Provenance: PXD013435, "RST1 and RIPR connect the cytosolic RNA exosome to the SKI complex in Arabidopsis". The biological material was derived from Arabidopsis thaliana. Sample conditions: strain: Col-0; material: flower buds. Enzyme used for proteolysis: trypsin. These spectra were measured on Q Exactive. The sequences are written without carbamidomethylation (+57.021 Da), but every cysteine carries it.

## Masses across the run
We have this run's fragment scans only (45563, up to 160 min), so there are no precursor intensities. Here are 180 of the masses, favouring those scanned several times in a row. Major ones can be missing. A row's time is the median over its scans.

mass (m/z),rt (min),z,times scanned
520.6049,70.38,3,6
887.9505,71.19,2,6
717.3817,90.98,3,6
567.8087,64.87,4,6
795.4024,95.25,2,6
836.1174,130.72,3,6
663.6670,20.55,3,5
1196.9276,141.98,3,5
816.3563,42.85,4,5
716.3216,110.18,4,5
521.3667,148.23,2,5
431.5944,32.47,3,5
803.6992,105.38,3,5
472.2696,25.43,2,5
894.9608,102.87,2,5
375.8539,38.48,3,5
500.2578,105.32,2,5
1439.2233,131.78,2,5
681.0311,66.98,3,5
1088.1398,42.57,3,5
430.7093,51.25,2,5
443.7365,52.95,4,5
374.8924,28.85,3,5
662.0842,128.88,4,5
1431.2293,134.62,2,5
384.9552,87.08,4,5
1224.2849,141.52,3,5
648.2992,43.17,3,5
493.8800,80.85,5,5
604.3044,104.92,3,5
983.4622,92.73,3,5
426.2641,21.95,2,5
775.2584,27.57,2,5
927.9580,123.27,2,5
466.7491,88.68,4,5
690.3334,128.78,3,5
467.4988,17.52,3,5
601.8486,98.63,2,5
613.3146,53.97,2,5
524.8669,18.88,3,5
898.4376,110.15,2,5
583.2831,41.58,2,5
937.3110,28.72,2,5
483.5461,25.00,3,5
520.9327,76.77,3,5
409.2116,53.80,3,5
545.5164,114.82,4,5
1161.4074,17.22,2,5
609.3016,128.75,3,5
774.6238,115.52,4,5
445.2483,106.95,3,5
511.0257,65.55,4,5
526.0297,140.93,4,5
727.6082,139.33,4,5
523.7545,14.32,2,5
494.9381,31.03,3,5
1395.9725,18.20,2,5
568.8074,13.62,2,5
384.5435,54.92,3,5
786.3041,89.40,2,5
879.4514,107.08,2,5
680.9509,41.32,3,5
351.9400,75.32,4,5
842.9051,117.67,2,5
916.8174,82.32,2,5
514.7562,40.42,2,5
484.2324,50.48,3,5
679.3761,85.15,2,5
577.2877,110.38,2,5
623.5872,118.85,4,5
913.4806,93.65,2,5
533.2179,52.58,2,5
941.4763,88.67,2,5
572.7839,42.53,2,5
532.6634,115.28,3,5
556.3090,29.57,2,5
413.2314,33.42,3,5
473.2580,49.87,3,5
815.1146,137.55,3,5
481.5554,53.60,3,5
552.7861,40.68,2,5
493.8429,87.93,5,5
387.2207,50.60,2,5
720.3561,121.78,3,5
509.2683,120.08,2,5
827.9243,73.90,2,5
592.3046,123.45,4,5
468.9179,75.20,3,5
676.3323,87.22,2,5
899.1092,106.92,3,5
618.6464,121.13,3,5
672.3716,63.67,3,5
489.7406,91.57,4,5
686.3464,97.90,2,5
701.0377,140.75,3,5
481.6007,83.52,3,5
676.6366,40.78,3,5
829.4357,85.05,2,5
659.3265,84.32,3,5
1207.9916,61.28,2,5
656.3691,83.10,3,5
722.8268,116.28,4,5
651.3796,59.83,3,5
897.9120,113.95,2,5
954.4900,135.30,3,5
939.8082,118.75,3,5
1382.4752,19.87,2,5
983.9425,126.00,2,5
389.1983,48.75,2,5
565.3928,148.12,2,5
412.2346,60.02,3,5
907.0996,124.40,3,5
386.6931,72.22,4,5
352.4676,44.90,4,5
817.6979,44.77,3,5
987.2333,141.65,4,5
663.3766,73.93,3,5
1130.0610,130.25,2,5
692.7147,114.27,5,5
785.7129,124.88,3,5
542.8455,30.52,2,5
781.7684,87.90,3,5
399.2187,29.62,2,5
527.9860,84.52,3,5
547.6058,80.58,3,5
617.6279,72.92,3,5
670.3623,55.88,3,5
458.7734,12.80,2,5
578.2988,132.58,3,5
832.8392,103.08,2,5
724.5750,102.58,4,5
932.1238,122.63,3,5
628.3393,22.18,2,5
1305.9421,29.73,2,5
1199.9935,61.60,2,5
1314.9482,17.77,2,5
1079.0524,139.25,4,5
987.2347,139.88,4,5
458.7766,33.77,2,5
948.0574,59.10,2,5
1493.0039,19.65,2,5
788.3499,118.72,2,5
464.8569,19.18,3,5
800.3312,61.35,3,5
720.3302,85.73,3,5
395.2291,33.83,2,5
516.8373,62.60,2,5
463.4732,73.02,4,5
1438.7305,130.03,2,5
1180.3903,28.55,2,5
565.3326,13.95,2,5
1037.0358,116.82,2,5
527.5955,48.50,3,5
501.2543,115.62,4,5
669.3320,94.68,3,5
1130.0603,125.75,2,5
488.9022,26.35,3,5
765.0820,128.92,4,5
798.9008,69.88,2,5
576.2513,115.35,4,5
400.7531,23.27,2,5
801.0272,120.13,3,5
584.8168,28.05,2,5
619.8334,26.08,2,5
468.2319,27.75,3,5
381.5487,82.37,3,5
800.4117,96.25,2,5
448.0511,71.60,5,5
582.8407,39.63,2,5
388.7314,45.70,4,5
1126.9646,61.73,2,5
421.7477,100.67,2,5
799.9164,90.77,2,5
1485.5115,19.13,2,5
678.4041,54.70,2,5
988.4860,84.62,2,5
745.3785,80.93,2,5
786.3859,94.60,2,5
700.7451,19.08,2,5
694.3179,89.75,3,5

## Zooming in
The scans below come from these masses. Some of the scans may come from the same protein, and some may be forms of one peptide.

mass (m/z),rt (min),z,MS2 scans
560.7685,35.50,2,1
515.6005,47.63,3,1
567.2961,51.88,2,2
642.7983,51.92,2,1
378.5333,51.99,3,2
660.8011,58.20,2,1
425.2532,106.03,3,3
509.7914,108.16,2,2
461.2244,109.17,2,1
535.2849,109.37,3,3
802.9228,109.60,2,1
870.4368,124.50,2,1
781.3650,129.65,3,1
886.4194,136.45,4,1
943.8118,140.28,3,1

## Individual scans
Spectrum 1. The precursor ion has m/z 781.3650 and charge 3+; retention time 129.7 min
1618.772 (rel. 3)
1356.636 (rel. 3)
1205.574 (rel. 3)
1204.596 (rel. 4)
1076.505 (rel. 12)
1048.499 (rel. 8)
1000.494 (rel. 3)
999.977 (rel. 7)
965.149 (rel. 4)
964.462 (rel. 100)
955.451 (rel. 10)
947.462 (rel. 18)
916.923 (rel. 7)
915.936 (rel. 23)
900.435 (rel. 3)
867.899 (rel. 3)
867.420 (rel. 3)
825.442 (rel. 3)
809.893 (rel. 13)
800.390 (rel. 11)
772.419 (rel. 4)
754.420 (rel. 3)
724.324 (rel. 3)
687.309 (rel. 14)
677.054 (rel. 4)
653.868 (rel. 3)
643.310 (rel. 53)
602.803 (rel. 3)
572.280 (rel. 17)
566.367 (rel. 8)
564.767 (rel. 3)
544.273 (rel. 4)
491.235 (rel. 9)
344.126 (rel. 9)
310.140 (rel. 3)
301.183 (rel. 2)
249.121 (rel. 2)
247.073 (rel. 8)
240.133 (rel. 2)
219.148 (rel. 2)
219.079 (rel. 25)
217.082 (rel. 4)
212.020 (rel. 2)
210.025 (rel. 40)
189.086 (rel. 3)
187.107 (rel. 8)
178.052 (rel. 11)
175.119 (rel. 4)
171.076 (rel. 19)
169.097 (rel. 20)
Peptide: DMPAPPDGQTQKEFIDSYFR - 0.99
Source protein: Hyperosmolality-gated Ca2+ permeable channel 3.1 (OSCA3.1, Q9C8G5)
Labelled peaks: 169.097 int PA, 175.119 y1, 219.079 a2, 247.073 b2, 310.140 int PPD, 344.126 b3, 572.280 y4, 602.803 y9++, 687.309 y5, 800.390 y6, 809.893 y13++, 915.936 y15++, 947.462 y7, 955.451 y16-H2O++, 964.462 y16++, 999.977 y17++, 1048.499 y18++, 1076.505 y8, 1204.596 y9, 1618.772 y13

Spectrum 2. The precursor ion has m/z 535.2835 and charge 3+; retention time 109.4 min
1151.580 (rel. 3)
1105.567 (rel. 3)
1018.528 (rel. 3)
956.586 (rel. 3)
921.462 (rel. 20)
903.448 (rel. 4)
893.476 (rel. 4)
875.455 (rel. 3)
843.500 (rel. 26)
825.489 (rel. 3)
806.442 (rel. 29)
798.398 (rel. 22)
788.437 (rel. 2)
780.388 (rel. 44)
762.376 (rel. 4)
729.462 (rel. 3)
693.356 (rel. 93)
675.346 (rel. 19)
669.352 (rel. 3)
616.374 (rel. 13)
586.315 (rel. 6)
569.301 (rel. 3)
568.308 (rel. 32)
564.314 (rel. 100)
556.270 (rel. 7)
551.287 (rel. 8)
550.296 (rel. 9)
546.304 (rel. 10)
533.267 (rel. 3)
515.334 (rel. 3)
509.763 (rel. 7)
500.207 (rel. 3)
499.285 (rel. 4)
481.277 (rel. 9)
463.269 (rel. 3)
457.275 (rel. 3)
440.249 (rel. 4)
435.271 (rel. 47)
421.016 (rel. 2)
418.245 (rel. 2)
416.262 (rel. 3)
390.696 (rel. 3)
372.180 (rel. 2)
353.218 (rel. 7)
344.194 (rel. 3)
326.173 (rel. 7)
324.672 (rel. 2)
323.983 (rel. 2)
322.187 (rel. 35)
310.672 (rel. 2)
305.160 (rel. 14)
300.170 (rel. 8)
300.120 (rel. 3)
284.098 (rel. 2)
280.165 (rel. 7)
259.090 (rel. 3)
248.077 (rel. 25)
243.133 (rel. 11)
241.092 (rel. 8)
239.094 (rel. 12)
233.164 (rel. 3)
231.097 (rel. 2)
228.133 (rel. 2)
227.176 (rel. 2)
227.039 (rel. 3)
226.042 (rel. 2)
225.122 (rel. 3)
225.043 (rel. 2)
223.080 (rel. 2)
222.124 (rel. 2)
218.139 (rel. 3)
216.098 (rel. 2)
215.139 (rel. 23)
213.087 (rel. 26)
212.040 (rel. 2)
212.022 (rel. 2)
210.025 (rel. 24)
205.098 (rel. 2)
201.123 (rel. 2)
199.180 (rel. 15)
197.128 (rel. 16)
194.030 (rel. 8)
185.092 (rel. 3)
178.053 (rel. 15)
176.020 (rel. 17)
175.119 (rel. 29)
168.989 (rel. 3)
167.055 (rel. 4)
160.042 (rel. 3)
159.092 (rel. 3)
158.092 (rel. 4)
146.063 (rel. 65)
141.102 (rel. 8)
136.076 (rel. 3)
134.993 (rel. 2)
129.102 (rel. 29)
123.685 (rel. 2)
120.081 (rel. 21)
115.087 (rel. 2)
Peptide: ELKQSPDLEEIFR - 0.99
Source protein: Hyperosmolality-gated Ca2+ permeable channel 3.1 (OSCA3.1, Q9C8G5)
Labelled peaks: 120.081 Imm-F, 158.092 y1-NH3, 175.119 y1, 185.092 int SP, 213.087 int PD, 215.139 a2, 216.098 int QS, 218.139 y3++, 225.122 b2-H2O, 231.097 int EE-CO, 243.133 b2, 259.090 int EE, 300.120 int SPD, 305.160 y2-NH3, 322.187 y2, 326.173 int PDL, 344.194 int KQS, 353.218 b3-H2O, 390.696 b7-H2O++, 418.245 y3-NH3, 435.271 y3, 457.275 int LKQS, 481.277 b4-H2O, 499.285 b4, 509.763 y8++, 546.304 y4-H2O, 564.314 y4, 568.308 b5-H2O, 586.315 b5, 675.346 y5-H2O, 693.356 y5, 780.388 b7-H2O, 788.437 y6-H2O, 798.398 b7, 806.442 y6, 893.476 b8-H2O, 903.448 y7-H2O, 921.462 y7, 1018.528 y8

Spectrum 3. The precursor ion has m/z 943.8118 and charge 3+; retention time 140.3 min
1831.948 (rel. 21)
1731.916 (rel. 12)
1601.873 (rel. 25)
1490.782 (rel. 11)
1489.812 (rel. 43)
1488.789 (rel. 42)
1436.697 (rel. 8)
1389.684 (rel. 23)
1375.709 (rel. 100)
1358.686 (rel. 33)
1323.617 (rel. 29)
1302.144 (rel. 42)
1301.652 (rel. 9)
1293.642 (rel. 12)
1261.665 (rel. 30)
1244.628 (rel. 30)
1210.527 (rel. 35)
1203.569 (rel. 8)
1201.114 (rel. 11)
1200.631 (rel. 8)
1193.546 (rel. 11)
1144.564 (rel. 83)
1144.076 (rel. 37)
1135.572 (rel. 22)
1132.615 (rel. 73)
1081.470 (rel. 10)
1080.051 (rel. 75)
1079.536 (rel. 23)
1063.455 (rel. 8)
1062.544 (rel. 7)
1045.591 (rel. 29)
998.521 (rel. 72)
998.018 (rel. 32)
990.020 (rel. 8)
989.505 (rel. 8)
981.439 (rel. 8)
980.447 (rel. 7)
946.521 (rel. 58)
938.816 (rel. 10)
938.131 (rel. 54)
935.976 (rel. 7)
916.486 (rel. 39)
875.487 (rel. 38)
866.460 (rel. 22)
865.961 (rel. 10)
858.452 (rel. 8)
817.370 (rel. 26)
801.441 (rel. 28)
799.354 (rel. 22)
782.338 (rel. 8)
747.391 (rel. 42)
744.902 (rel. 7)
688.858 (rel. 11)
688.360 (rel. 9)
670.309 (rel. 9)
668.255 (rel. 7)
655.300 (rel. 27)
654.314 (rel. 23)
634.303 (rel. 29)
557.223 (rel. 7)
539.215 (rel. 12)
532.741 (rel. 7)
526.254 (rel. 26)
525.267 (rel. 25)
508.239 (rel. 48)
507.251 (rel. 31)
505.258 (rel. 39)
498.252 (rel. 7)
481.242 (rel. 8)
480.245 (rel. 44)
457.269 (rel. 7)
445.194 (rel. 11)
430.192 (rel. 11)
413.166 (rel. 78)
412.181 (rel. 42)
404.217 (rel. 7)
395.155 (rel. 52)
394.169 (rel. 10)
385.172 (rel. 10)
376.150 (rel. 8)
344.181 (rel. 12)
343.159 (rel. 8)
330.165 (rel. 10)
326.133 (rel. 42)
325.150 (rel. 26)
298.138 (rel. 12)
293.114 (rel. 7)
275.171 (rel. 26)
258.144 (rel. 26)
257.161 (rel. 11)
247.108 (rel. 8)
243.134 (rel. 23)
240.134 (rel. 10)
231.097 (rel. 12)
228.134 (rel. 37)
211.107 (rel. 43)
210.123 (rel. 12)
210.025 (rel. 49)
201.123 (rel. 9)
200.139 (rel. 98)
Peptide: QVDSIEYYTELINESVAKLETEQK - 0.90
Source protein: Hyperosmolality-gated Ca2+ permeable channel 3.1 (OSCA3.1, Q9C8G5)
Labelled peaks: 200.139 a2, 201.123 int SI, 210.123 b2-H2O, 211.107 b2-NH3, 228.134 b2, 231.097 int TE, 243.134 int IE, 257.161 y2-H2O, 258.144 y2-NH3, 275.171 y2, 293.114 int EY, 325.150 b3-H2O, 326.133 b3-NH3, 330.165 int SIE, 343.159 b3, 344.181 int TEL, 404.217 y3, 412.181 b4-H2O, 413.166 b4-NH3, 430.192 b4, 445.194 int DSIE, 457.269 int TELI, 505.258 y4, 525.267 b5-H2O, 526.254 b5-NH3, 557.223 int EYYT, 634.303 y5, 654.314 b6-H2O, 655.300 b6-NH3, 688.360 y12++, 688.858 y12++ isotope, 744.902 y13++, 747.391 y6, 801.441 y14++, 817.370 b7-H2O, 858.452 y7-NH3, 865.961 y15++, 875.487 y7, 916.486 y16++, 938.131 prec-NH3+++, 946.521 y8, 980.447 b8-H2O, 981.439 b8-NH3, 989.505 y17-NH3++, 998.018 y17++, 998.521 y17++ isotope, 1045.591 y9, 1079.536 y18++, 1081.470 b9-H2O, 1132.615 y10, 1135.572 y19-NH3++, 1144.076 y19++, 1200.631 y20++, 1210.527 b10-H2O, 1244.628 y11-NH3, 1261.665 y11, 1301.652 y22++, 1323.617 b11-H2O, 1358.686 y12-NH3, 1375.709 y12, 1436.697 b12-H2O, 1488.789 y13, 1601.873 y14, 1831.948 y16

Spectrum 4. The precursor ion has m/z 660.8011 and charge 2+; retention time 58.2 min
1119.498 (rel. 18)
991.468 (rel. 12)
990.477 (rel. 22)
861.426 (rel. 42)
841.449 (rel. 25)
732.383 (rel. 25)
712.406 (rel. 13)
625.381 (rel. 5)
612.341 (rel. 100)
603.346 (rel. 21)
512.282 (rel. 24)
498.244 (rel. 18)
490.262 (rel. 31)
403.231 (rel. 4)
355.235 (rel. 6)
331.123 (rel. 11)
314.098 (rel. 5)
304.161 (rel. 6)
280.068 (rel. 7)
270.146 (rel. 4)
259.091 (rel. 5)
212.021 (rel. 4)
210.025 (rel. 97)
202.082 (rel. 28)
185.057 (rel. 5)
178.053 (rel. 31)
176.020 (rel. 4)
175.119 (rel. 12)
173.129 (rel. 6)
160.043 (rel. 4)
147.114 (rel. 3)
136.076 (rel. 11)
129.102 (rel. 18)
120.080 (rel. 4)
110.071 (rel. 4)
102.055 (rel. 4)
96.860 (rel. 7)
Peptide: SNEEEEISVER - 0.99
Source protein: Probable metal-nicotianamine transporter YSL7 (YSL7, Q9SHY2)
Labelled peaks: 102.055 Imm-E, 175.119 y1, 185.057 b2-NH3, 202.082 b2, 304.161 y2, 314.098 b3-NH3, 331.123 b3, 403.231 y3, 490.262 y4, 603.346 y5, 732.383 y6, 861.426 y7, 990.477 y8

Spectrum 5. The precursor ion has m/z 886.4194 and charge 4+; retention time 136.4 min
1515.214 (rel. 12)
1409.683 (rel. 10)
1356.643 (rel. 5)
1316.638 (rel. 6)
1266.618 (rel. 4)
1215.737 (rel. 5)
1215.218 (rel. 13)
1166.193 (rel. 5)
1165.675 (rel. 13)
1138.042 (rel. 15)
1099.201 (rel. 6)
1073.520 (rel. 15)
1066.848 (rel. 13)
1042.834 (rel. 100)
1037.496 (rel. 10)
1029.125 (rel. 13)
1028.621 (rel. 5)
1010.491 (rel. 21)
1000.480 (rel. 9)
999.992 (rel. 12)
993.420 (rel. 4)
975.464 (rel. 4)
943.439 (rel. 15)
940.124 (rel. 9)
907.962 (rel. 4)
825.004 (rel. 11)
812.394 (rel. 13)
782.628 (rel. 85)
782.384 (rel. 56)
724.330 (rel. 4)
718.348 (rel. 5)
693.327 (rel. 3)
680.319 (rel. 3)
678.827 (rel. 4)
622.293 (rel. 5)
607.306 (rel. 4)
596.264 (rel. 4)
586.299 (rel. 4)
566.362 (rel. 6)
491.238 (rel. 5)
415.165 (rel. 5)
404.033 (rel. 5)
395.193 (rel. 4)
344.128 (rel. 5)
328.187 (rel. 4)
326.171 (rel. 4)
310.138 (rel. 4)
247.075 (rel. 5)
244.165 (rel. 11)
Peptide: DMPAPPDGQTQKEFIDSYFREIYPETFYR selected as M+2 - 0.90
Source protein: Hyperosmolality-gated Ca2+ permeable channel 3.1 (OSCA3.1, Q9C8G5)
Labelled peaks: 247.075 b2, 310.138 int PPD, 344.128 b3, 415.165 b4, 586.299 y4, 596.264 int PPDGQT, 678.827 y10-NH3++, 812.394 y6, 943.439 y14++, 975.464 y7, 999.992 y15++, 1010.491 y24+++, 1042.834 y25+++, 1073.520 y16++, 1138.042 y17++, 1316.638 y20++, 1515.214 y24++

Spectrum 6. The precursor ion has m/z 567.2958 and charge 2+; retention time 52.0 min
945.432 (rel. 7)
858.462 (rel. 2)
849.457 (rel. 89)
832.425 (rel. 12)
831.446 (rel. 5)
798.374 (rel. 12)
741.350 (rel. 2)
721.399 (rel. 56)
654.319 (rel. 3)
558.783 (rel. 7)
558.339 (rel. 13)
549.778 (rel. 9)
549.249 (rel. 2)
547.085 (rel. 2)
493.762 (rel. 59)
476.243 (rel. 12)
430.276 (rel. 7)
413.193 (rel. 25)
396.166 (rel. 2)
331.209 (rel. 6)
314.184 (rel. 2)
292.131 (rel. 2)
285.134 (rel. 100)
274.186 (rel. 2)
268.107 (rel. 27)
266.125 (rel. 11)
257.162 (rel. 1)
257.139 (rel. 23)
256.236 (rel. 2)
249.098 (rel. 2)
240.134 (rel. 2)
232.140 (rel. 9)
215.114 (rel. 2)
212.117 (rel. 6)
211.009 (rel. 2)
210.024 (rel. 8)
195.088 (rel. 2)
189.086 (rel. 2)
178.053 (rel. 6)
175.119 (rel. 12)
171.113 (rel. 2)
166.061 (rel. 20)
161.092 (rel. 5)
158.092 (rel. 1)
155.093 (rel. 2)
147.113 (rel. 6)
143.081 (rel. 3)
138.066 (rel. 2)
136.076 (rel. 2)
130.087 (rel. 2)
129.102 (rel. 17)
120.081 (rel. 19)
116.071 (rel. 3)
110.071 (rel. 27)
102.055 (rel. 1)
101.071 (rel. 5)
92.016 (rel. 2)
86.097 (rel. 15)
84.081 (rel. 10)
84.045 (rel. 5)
Peptide: FHQYQVVGR - 0.99
Source protein: Large ribosomal subunit protein eL20y (RPL18AB, P51418) (or a close relative)
Labelled peaks: 84.045 Imm-Q-NH3, 101.071 Imm-Q, 110.071 Imm-H, 120.081 Imm-F, 136.076 Imm-Y, 158.092 y1-NH3, 175.119 y1, 215.114 y2-NH3, 232.140 y2, 257.139 a2, 266.125 int HQ, 285.134 b2, 292.131 int QY, 314.184 y3-NH3, 331.209 y3, 396.166 b3-NH3, 413.193 b3, 430.276 y4, 493.762 y8++, 558.339 y5, 558.783 prec-NH3++, 721.399 y6, 832.425 y7-NH3, 849.457 y7

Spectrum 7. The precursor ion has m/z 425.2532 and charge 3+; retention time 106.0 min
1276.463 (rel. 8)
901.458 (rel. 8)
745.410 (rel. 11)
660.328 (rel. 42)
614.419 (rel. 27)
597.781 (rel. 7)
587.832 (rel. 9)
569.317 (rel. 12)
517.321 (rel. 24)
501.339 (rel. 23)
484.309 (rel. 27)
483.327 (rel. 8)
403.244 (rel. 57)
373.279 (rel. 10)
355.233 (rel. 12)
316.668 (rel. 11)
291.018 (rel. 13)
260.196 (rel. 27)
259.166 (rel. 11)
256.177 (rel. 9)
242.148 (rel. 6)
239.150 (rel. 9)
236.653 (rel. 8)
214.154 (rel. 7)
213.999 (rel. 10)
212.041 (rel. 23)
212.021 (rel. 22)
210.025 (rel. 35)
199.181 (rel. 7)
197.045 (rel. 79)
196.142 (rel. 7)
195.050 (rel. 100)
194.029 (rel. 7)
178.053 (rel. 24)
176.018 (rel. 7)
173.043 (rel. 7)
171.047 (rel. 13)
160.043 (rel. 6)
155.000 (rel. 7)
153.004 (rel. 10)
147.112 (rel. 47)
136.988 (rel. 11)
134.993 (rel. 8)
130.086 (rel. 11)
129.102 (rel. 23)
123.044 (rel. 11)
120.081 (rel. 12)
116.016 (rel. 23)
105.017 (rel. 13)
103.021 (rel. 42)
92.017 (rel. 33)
Peptide: VRFPCIQIIK - 0.99
Source protein: Large ribosomal subunit protein eL20y (RPL18AB, P51418) (or a close relative)
Labelled peaks: 120.081 b2-NH3++, 129.102 y1-H2O, 130.086 y1-NH3, 147.112 y1, 239.150 b2-NH3, 256.177 b2, 260.196 y2, 355.233 int IQI, 373.279 y3, 403.244 b3, 483.327 y4-H2O, 484.309 y4-NH3, 501.339 y4, 587.832 y9++, 614.419 y5, 660.328 b5, 901.458 b7

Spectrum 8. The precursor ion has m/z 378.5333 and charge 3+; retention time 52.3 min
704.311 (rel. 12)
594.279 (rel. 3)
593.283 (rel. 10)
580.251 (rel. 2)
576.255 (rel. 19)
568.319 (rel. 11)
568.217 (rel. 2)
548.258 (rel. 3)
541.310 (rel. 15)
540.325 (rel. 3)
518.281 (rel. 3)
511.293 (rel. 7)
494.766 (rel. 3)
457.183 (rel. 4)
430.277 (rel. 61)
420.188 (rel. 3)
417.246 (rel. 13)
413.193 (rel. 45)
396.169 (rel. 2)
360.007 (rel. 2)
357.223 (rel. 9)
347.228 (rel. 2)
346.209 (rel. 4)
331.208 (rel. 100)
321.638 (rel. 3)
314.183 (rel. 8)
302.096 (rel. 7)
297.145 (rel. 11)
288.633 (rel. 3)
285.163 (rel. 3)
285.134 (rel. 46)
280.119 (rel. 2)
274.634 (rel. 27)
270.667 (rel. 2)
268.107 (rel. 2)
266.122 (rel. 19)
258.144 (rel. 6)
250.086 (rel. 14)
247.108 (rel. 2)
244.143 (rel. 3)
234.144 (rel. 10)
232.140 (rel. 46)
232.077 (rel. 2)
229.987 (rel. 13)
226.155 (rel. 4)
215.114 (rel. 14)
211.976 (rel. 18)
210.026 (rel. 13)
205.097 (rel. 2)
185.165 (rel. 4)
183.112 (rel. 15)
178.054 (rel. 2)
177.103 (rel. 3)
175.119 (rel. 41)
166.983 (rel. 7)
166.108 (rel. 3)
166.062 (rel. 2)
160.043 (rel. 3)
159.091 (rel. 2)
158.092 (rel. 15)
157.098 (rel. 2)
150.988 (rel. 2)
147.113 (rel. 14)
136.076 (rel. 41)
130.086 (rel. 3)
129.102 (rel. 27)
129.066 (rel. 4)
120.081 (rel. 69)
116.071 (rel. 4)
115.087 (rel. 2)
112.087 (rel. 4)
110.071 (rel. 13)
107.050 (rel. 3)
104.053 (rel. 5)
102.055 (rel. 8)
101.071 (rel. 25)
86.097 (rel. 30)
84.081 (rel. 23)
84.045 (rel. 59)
Same neutral mass as scan 6, at another charge and at about the same time. Recurring here: that scan's b2, b3, y1, y2, y3 and y4.
Peptide: FHQYQVVGR - 0.99
Source protein: Large ribosomal subunit protein eL20y (RPL18AB, P51418) (or a close relative)
Labelled peaks: 84.045 Imm-Q-NH3, 101.071 Imm-Q, 110.071 Imm-H, 112.087 Imm-R-NH3, 120.081 Imm-F, 129.102 int VG-CO, 136.076 Imm-Y, 157.098 int VG, 158.092 y1-NH3, 166.108 y3++, 175.119 y1, 215.114 y2-NH3, 232.140 y2, 266.122 int HQ, 280.119 b4-NH3++, 285.134 b2, 288.633 b4++, 314.183 y3-NH3, 331.208 y3, 396.169 b3-NH3, 413.193 b3, 420.188 int QYQ, 430.277 y4, 541.310 y5-NH3, 548.258 a4, 576.255 b4, 704.311 b5

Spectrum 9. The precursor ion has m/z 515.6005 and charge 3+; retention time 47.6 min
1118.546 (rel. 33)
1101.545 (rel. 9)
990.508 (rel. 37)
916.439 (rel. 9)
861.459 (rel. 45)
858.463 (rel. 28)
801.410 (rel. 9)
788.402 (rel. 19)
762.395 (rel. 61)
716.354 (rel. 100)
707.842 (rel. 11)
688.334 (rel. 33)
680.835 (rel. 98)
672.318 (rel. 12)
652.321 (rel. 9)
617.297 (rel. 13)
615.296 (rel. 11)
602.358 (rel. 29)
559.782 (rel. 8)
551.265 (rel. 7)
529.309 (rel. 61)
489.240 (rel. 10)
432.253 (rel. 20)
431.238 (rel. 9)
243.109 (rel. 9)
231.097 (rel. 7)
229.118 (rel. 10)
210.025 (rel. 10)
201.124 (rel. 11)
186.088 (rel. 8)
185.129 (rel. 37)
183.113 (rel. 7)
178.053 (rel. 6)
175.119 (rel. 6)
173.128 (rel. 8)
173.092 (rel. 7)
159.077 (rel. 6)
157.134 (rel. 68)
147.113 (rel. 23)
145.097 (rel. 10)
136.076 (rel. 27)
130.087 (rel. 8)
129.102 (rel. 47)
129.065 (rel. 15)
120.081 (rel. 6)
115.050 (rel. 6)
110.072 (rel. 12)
Peptide: IAGGQQEVCGIREK - 0.99
Source protein: Stromal cell-derived factor 2-like protein (SDF2, Q93ZE8)
Labelled peaks: 115.050 int GG, 129.065 int AG, 129.102 y1-H2O, 130.087 y1-NH3, 147.113 y1, 157.134 a2, 185.129 b2, 186.088 int GQ, 201.124 int EV-CO, 229.118 int EV, 243.109 int GGQ, 431.238 y7++, 432.253 y3, 551.265 y9-NH3++, 559.782 y9++, 602.358 y5, 615.296 y10-NH3++, 652.321 y11++, 672.318 y12-NH3++, 680.835 y12++, 707.842 y13-NH3++, 716.354 y13++, 762.395 y6, 861.459 y7, 990.508 y8, 1101.545 y9-NH3, 1118.546 y9

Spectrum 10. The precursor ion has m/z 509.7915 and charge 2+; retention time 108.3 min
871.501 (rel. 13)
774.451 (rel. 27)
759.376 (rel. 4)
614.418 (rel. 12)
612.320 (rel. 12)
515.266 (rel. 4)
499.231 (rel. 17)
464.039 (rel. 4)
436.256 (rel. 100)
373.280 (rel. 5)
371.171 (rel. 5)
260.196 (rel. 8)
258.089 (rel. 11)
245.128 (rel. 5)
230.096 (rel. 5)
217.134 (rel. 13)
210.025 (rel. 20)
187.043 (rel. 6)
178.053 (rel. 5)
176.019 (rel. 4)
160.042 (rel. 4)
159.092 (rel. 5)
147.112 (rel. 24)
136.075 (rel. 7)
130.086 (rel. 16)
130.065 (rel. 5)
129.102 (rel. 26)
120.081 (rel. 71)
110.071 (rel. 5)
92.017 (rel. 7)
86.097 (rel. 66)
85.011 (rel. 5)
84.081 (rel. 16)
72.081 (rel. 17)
Against scan 7, this peptide measures about 255.17 Da lighter. Recurring here: that scan's y1, y2, y3 and y5.
Peptide: FPCIQIIK - 0.99
Source protein: Large ribosomal subunit protein eL20y (RPL18AB, P51418) (or a close relative)
Labelled peaks: 84.081 Imm-K-NH3, 86.097 Imm-L/I, 120.081 Imm-F, 129.102 y1-H2O, 130.086 y1-NH3, 147.112 y1, 217.134 a2, 230.096 int PC-CO, 245.128 b2, 258.089 int PC, 260.196 y2, 371.171 int PCI, 373.280 y3, 436.256 y7++, 499.231 int PCIQ, 515.266 int CIQI, 614.418 y5, 759.376 b6, 774.451 y6, 871.501 y7

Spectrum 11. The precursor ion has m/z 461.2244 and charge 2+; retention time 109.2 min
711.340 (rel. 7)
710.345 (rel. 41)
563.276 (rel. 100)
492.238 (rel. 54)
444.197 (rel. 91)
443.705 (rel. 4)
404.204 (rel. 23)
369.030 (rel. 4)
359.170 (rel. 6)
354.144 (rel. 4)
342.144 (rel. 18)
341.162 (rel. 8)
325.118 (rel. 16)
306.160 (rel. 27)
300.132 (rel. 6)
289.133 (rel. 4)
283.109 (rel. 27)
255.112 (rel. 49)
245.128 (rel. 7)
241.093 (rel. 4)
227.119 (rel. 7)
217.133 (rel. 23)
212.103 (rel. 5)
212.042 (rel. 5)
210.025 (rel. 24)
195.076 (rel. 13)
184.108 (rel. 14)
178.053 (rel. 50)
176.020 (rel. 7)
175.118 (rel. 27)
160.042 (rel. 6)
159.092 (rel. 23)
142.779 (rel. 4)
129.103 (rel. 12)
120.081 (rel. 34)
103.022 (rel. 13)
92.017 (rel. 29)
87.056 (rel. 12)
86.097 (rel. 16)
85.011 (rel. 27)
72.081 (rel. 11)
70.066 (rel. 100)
Peptide: NPFAWMR - 0.99
Source protein: Hyperosmolality-gated Ca2+ permeable channel 3.1 (OSCA3.1, Q9C8G5)
Labelled peaks: 70.066 Imm-P, 87.056 a1, 120.081 Imm-F, 159.092 Imm-W, 175.118 y1, 184.108 a2, 195.076 b2-NH3, 212.103 b2, 217.133 int PF-CO, 245.128 int PF, 289.133 y2-NH3, 306.160 y2, 341.162 b3-H2O, 342.144 b3-NH3, 359.170 b3, 404.204 y6++, 492.238 y3, 563.276 y4, 710.345 y5

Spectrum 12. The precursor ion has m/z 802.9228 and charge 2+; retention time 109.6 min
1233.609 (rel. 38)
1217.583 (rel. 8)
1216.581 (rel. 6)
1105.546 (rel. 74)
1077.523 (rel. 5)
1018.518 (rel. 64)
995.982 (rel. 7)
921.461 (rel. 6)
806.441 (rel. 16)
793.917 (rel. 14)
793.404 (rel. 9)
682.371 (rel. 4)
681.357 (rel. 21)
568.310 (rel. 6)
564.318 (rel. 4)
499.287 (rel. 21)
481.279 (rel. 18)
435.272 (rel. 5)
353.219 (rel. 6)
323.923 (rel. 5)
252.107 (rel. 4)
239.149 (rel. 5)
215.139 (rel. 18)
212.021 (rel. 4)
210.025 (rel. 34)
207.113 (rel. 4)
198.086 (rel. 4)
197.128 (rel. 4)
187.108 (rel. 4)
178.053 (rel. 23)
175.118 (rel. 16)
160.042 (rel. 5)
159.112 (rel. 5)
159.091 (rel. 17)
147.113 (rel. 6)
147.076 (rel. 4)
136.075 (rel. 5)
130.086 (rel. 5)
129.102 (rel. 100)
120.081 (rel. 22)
Peptide: ELKQSPDLEEIFR selected as M+1 - 0.99
Source protein: Hyperosmolality-gated Ca2+ permeable channel 3.1 (OSCA3.1, Q9C8G5)
Labelled peaks: 120.081 Imm-F, 175.118 y1, 215.139 a2, 353.219 b3-H2O, 435.272 y3, 481.279 b4-H2O, 499.287 b4, 564.318 y4, 568.310 b5-H2O, 681.357 y11++, 793.404 prec-H2O++, 793.917 prec-NH3++, 806.441 y6, 921.461 y7, 1018.518 y8, 1105.546 y9, 1216.581 y10-NH3, 1217.583 y10-NH3 isotope, 1233.609 y10

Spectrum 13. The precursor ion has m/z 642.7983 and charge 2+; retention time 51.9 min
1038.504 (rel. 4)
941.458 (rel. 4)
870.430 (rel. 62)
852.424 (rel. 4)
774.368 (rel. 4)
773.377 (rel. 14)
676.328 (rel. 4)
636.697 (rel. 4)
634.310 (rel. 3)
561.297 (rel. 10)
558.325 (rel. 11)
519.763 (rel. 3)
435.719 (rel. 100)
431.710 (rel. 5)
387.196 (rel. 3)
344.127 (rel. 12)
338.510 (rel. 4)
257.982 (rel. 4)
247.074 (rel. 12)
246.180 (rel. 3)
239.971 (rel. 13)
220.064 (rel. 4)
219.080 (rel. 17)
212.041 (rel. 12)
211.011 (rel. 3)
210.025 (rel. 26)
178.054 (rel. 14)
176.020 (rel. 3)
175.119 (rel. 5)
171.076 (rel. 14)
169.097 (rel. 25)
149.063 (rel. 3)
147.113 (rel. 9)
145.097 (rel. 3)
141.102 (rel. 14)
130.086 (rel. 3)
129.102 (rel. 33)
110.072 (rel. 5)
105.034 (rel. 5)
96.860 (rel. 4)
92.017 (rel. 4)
Relative to scan 1, this peptide measures about 1057.49 Da lighter. Shared peaks include scan 1's b2 and b3. Moved by the same mass, divided by the ion's charge: scan 1's y15++ to 387.196 (y7++ here), y16++ to 435.719 (y8++ here), y18++ to 519.763 (y10++ here).
Peptide: DMPAPPDGQTQK - 0.99
Source protein: Hyperosmolality-gated Ca2+ permeable channel 3.1 (OSCA3.1, Q9C8G5)
Labelled peaks: 129.102 y1-H2O, 130.086 y1-NH3, 141.102 int PA-CO, 147.113 y1, 169.097 int PA, 219.080 a2, 247.074 b2, 344.127 b3, 387.196 y7++, 435.719 y8++, 519.763 y10++, 561.297 y5, 676.328 y6, 773.377 y7, 852.424 y8-H2O, 870.430 y8, 941.458 y9

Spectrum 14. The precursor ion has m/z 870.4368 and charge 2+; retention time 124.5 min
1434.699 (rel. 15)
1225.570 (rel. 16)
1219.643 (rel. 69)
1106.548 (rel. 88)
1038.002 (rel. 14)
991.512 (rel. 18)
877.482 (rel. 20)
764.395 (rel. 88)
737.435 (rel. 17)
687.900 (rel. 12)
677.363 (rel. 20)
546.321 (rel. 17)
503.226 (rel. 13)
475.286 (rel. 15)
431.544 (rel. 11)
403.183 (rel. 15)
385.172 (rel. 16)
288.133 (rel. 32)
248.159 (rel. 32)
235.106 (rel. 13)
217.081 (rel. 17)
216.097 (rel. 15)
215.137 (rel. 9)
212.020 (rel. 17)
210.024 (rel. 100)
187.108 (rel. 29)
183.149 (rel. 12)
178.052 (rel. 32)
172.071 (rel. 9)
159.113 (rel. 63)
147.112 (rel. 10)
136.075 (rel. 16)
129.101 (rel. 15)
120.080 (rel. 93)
Peptide: GTFSQLDNLSMANITK - 0.99
Source protein: Hyperosmolality-gated Ca2+ permeable channel 3.1 (OSCA3.1, Q9C8G5)
Labelled peaks: 120.080 Imm-F, 129.101 y1-H2O, 147.112 y1, 215.137 int IT, 216.097 int SQ, 235.106 int FS, 248.159 y2, 288.133 b3-H2O, 475.286 y4, 503.226 b5-H2O, 546.321 y5, 677.363 y6, 764.395 y7, 877.482 y8, 991.512 y9, 1106.548 y10, 1219.643 y11, 1434.699 y13

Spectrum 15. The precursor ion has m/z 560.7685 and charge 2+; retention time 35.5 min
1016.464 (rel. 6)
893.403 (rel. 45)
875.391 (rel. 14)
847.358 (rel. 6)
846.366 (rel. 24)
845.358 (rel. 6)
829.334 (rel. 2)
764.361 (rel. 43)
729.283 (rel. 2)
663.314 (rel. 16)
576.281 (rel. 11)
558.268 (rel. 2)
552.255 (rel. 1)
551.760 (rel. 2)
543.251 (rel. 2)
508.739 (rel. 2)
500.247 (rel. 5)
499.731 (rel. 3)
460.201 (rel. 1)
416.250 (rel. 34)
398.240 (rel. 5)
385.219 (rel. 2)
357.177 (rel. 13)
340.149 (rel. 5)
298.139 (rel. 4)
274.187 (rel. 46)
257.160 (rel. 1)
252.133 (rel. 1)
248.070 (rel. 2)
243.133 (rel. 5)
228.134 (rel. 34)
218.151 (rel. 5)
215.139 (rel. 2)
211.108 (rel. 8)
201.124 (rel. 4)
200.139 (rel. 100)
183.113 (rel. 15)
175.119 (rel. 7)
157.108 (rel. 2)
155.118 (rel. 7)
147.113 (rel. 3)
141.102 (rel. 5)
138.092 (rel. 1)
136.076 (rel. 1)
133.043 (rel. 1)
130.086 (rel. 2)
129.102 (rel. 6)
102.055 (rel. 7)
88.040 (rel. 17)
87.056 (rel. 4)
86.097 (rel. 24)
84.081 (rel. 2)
Peptide: NLETSCPTAK - 0.99
Source protein: At4g31130 (At4g31130, Q9M089)
Labelled peaks: 84.081 Imm-K-NH3, 86.097 Imm-L/I, 87.056 a1, 102.055 Imm-E, 129.102 y1-H2O, 130.086 y1-NH3, 133.043 Imm-C(cam), 147.113 y1, 200.139 a2, 201.124 y2-NH3, 211.108 b2-NH3, 215.139 int LE-CO, 218.151 y2, 228.134 b2, 243.133 int LE, 248.070 int SC, 340.149 b3-NH3, 357.177 b3, 398.240 y4-H2O, 416.250 y4, 551.760 prec-H2O++, 552.255 prec-NH3++, 558.268 y5-H2O, 576.281 y5, 663.314 y6, 764.361 y7, 875.391 y8-H2O, 893.403 y8

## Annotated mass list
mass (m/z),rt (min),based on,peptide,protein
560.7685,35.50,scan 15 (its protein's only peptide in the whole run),NLETSCPTAK,At4g31130 (Q9M089) (rests on one peptide)
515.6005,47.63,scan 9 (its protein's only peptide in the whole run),IAGGQQEVCGIREK,SDF2 (rests on one peptide)
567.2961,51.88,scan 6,FHQYQVVGR,RPL18AB (or a close relative)
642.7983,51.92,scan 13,DMPAPPDGQTQK,OSCA3.1
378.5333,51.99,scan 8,FHQYQVVGR,RPL18AB (or a close relative)
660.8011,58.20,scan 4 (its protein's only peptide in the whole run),SNEEEEISVER,YSL7 (rests on one peptide)
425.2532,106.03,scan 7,VRFPCIQIIK,RPL18AB (or a close relative)
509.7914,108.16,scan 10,FPCIQIIK,RPL18AB (or a close relative)
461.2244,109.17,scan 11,NPFAWMR,OSCA3.1
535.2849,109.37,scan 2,ELKQSPDLEEIFR,OSCA3.1
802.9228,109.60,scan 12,ELKQSPDLEEIFR selected as M+1,OSCA3.1
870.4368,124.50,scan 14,GTFSQLDNLSMANITK,OSCA3.1
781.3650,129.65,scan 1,DMPAPPDGQTQKEFIDSYFR,OSCA3.1
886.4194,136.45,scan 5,DMPAPPDGQTQKEFIDSYFREIYPETFYR selected as M+2,OSCA3.1
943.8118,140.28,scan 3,QVDSIEYYTELINESVAKLETEQK,OSCA3.1

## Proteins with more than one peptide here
- Scans 1, 2, 3, 5, 11, 12, 13 and 14: 7 peptides of Hyperosmolality-gated Ca2+ permeable channel 3.1 (OSCA3.1, Q9C8G5). These scans cover residues 57-63, 129-144, 198-226, 277-300 and 679-691 of its 724 residues.
- Scans 6, 7, 8 and 10: 3 peptides of Large ribosomal subunit protein eL20y (RPL18AB, P51418). These scans cover residues 6-14 and 118-127 of its 178 residues. Each could also come from a close relative.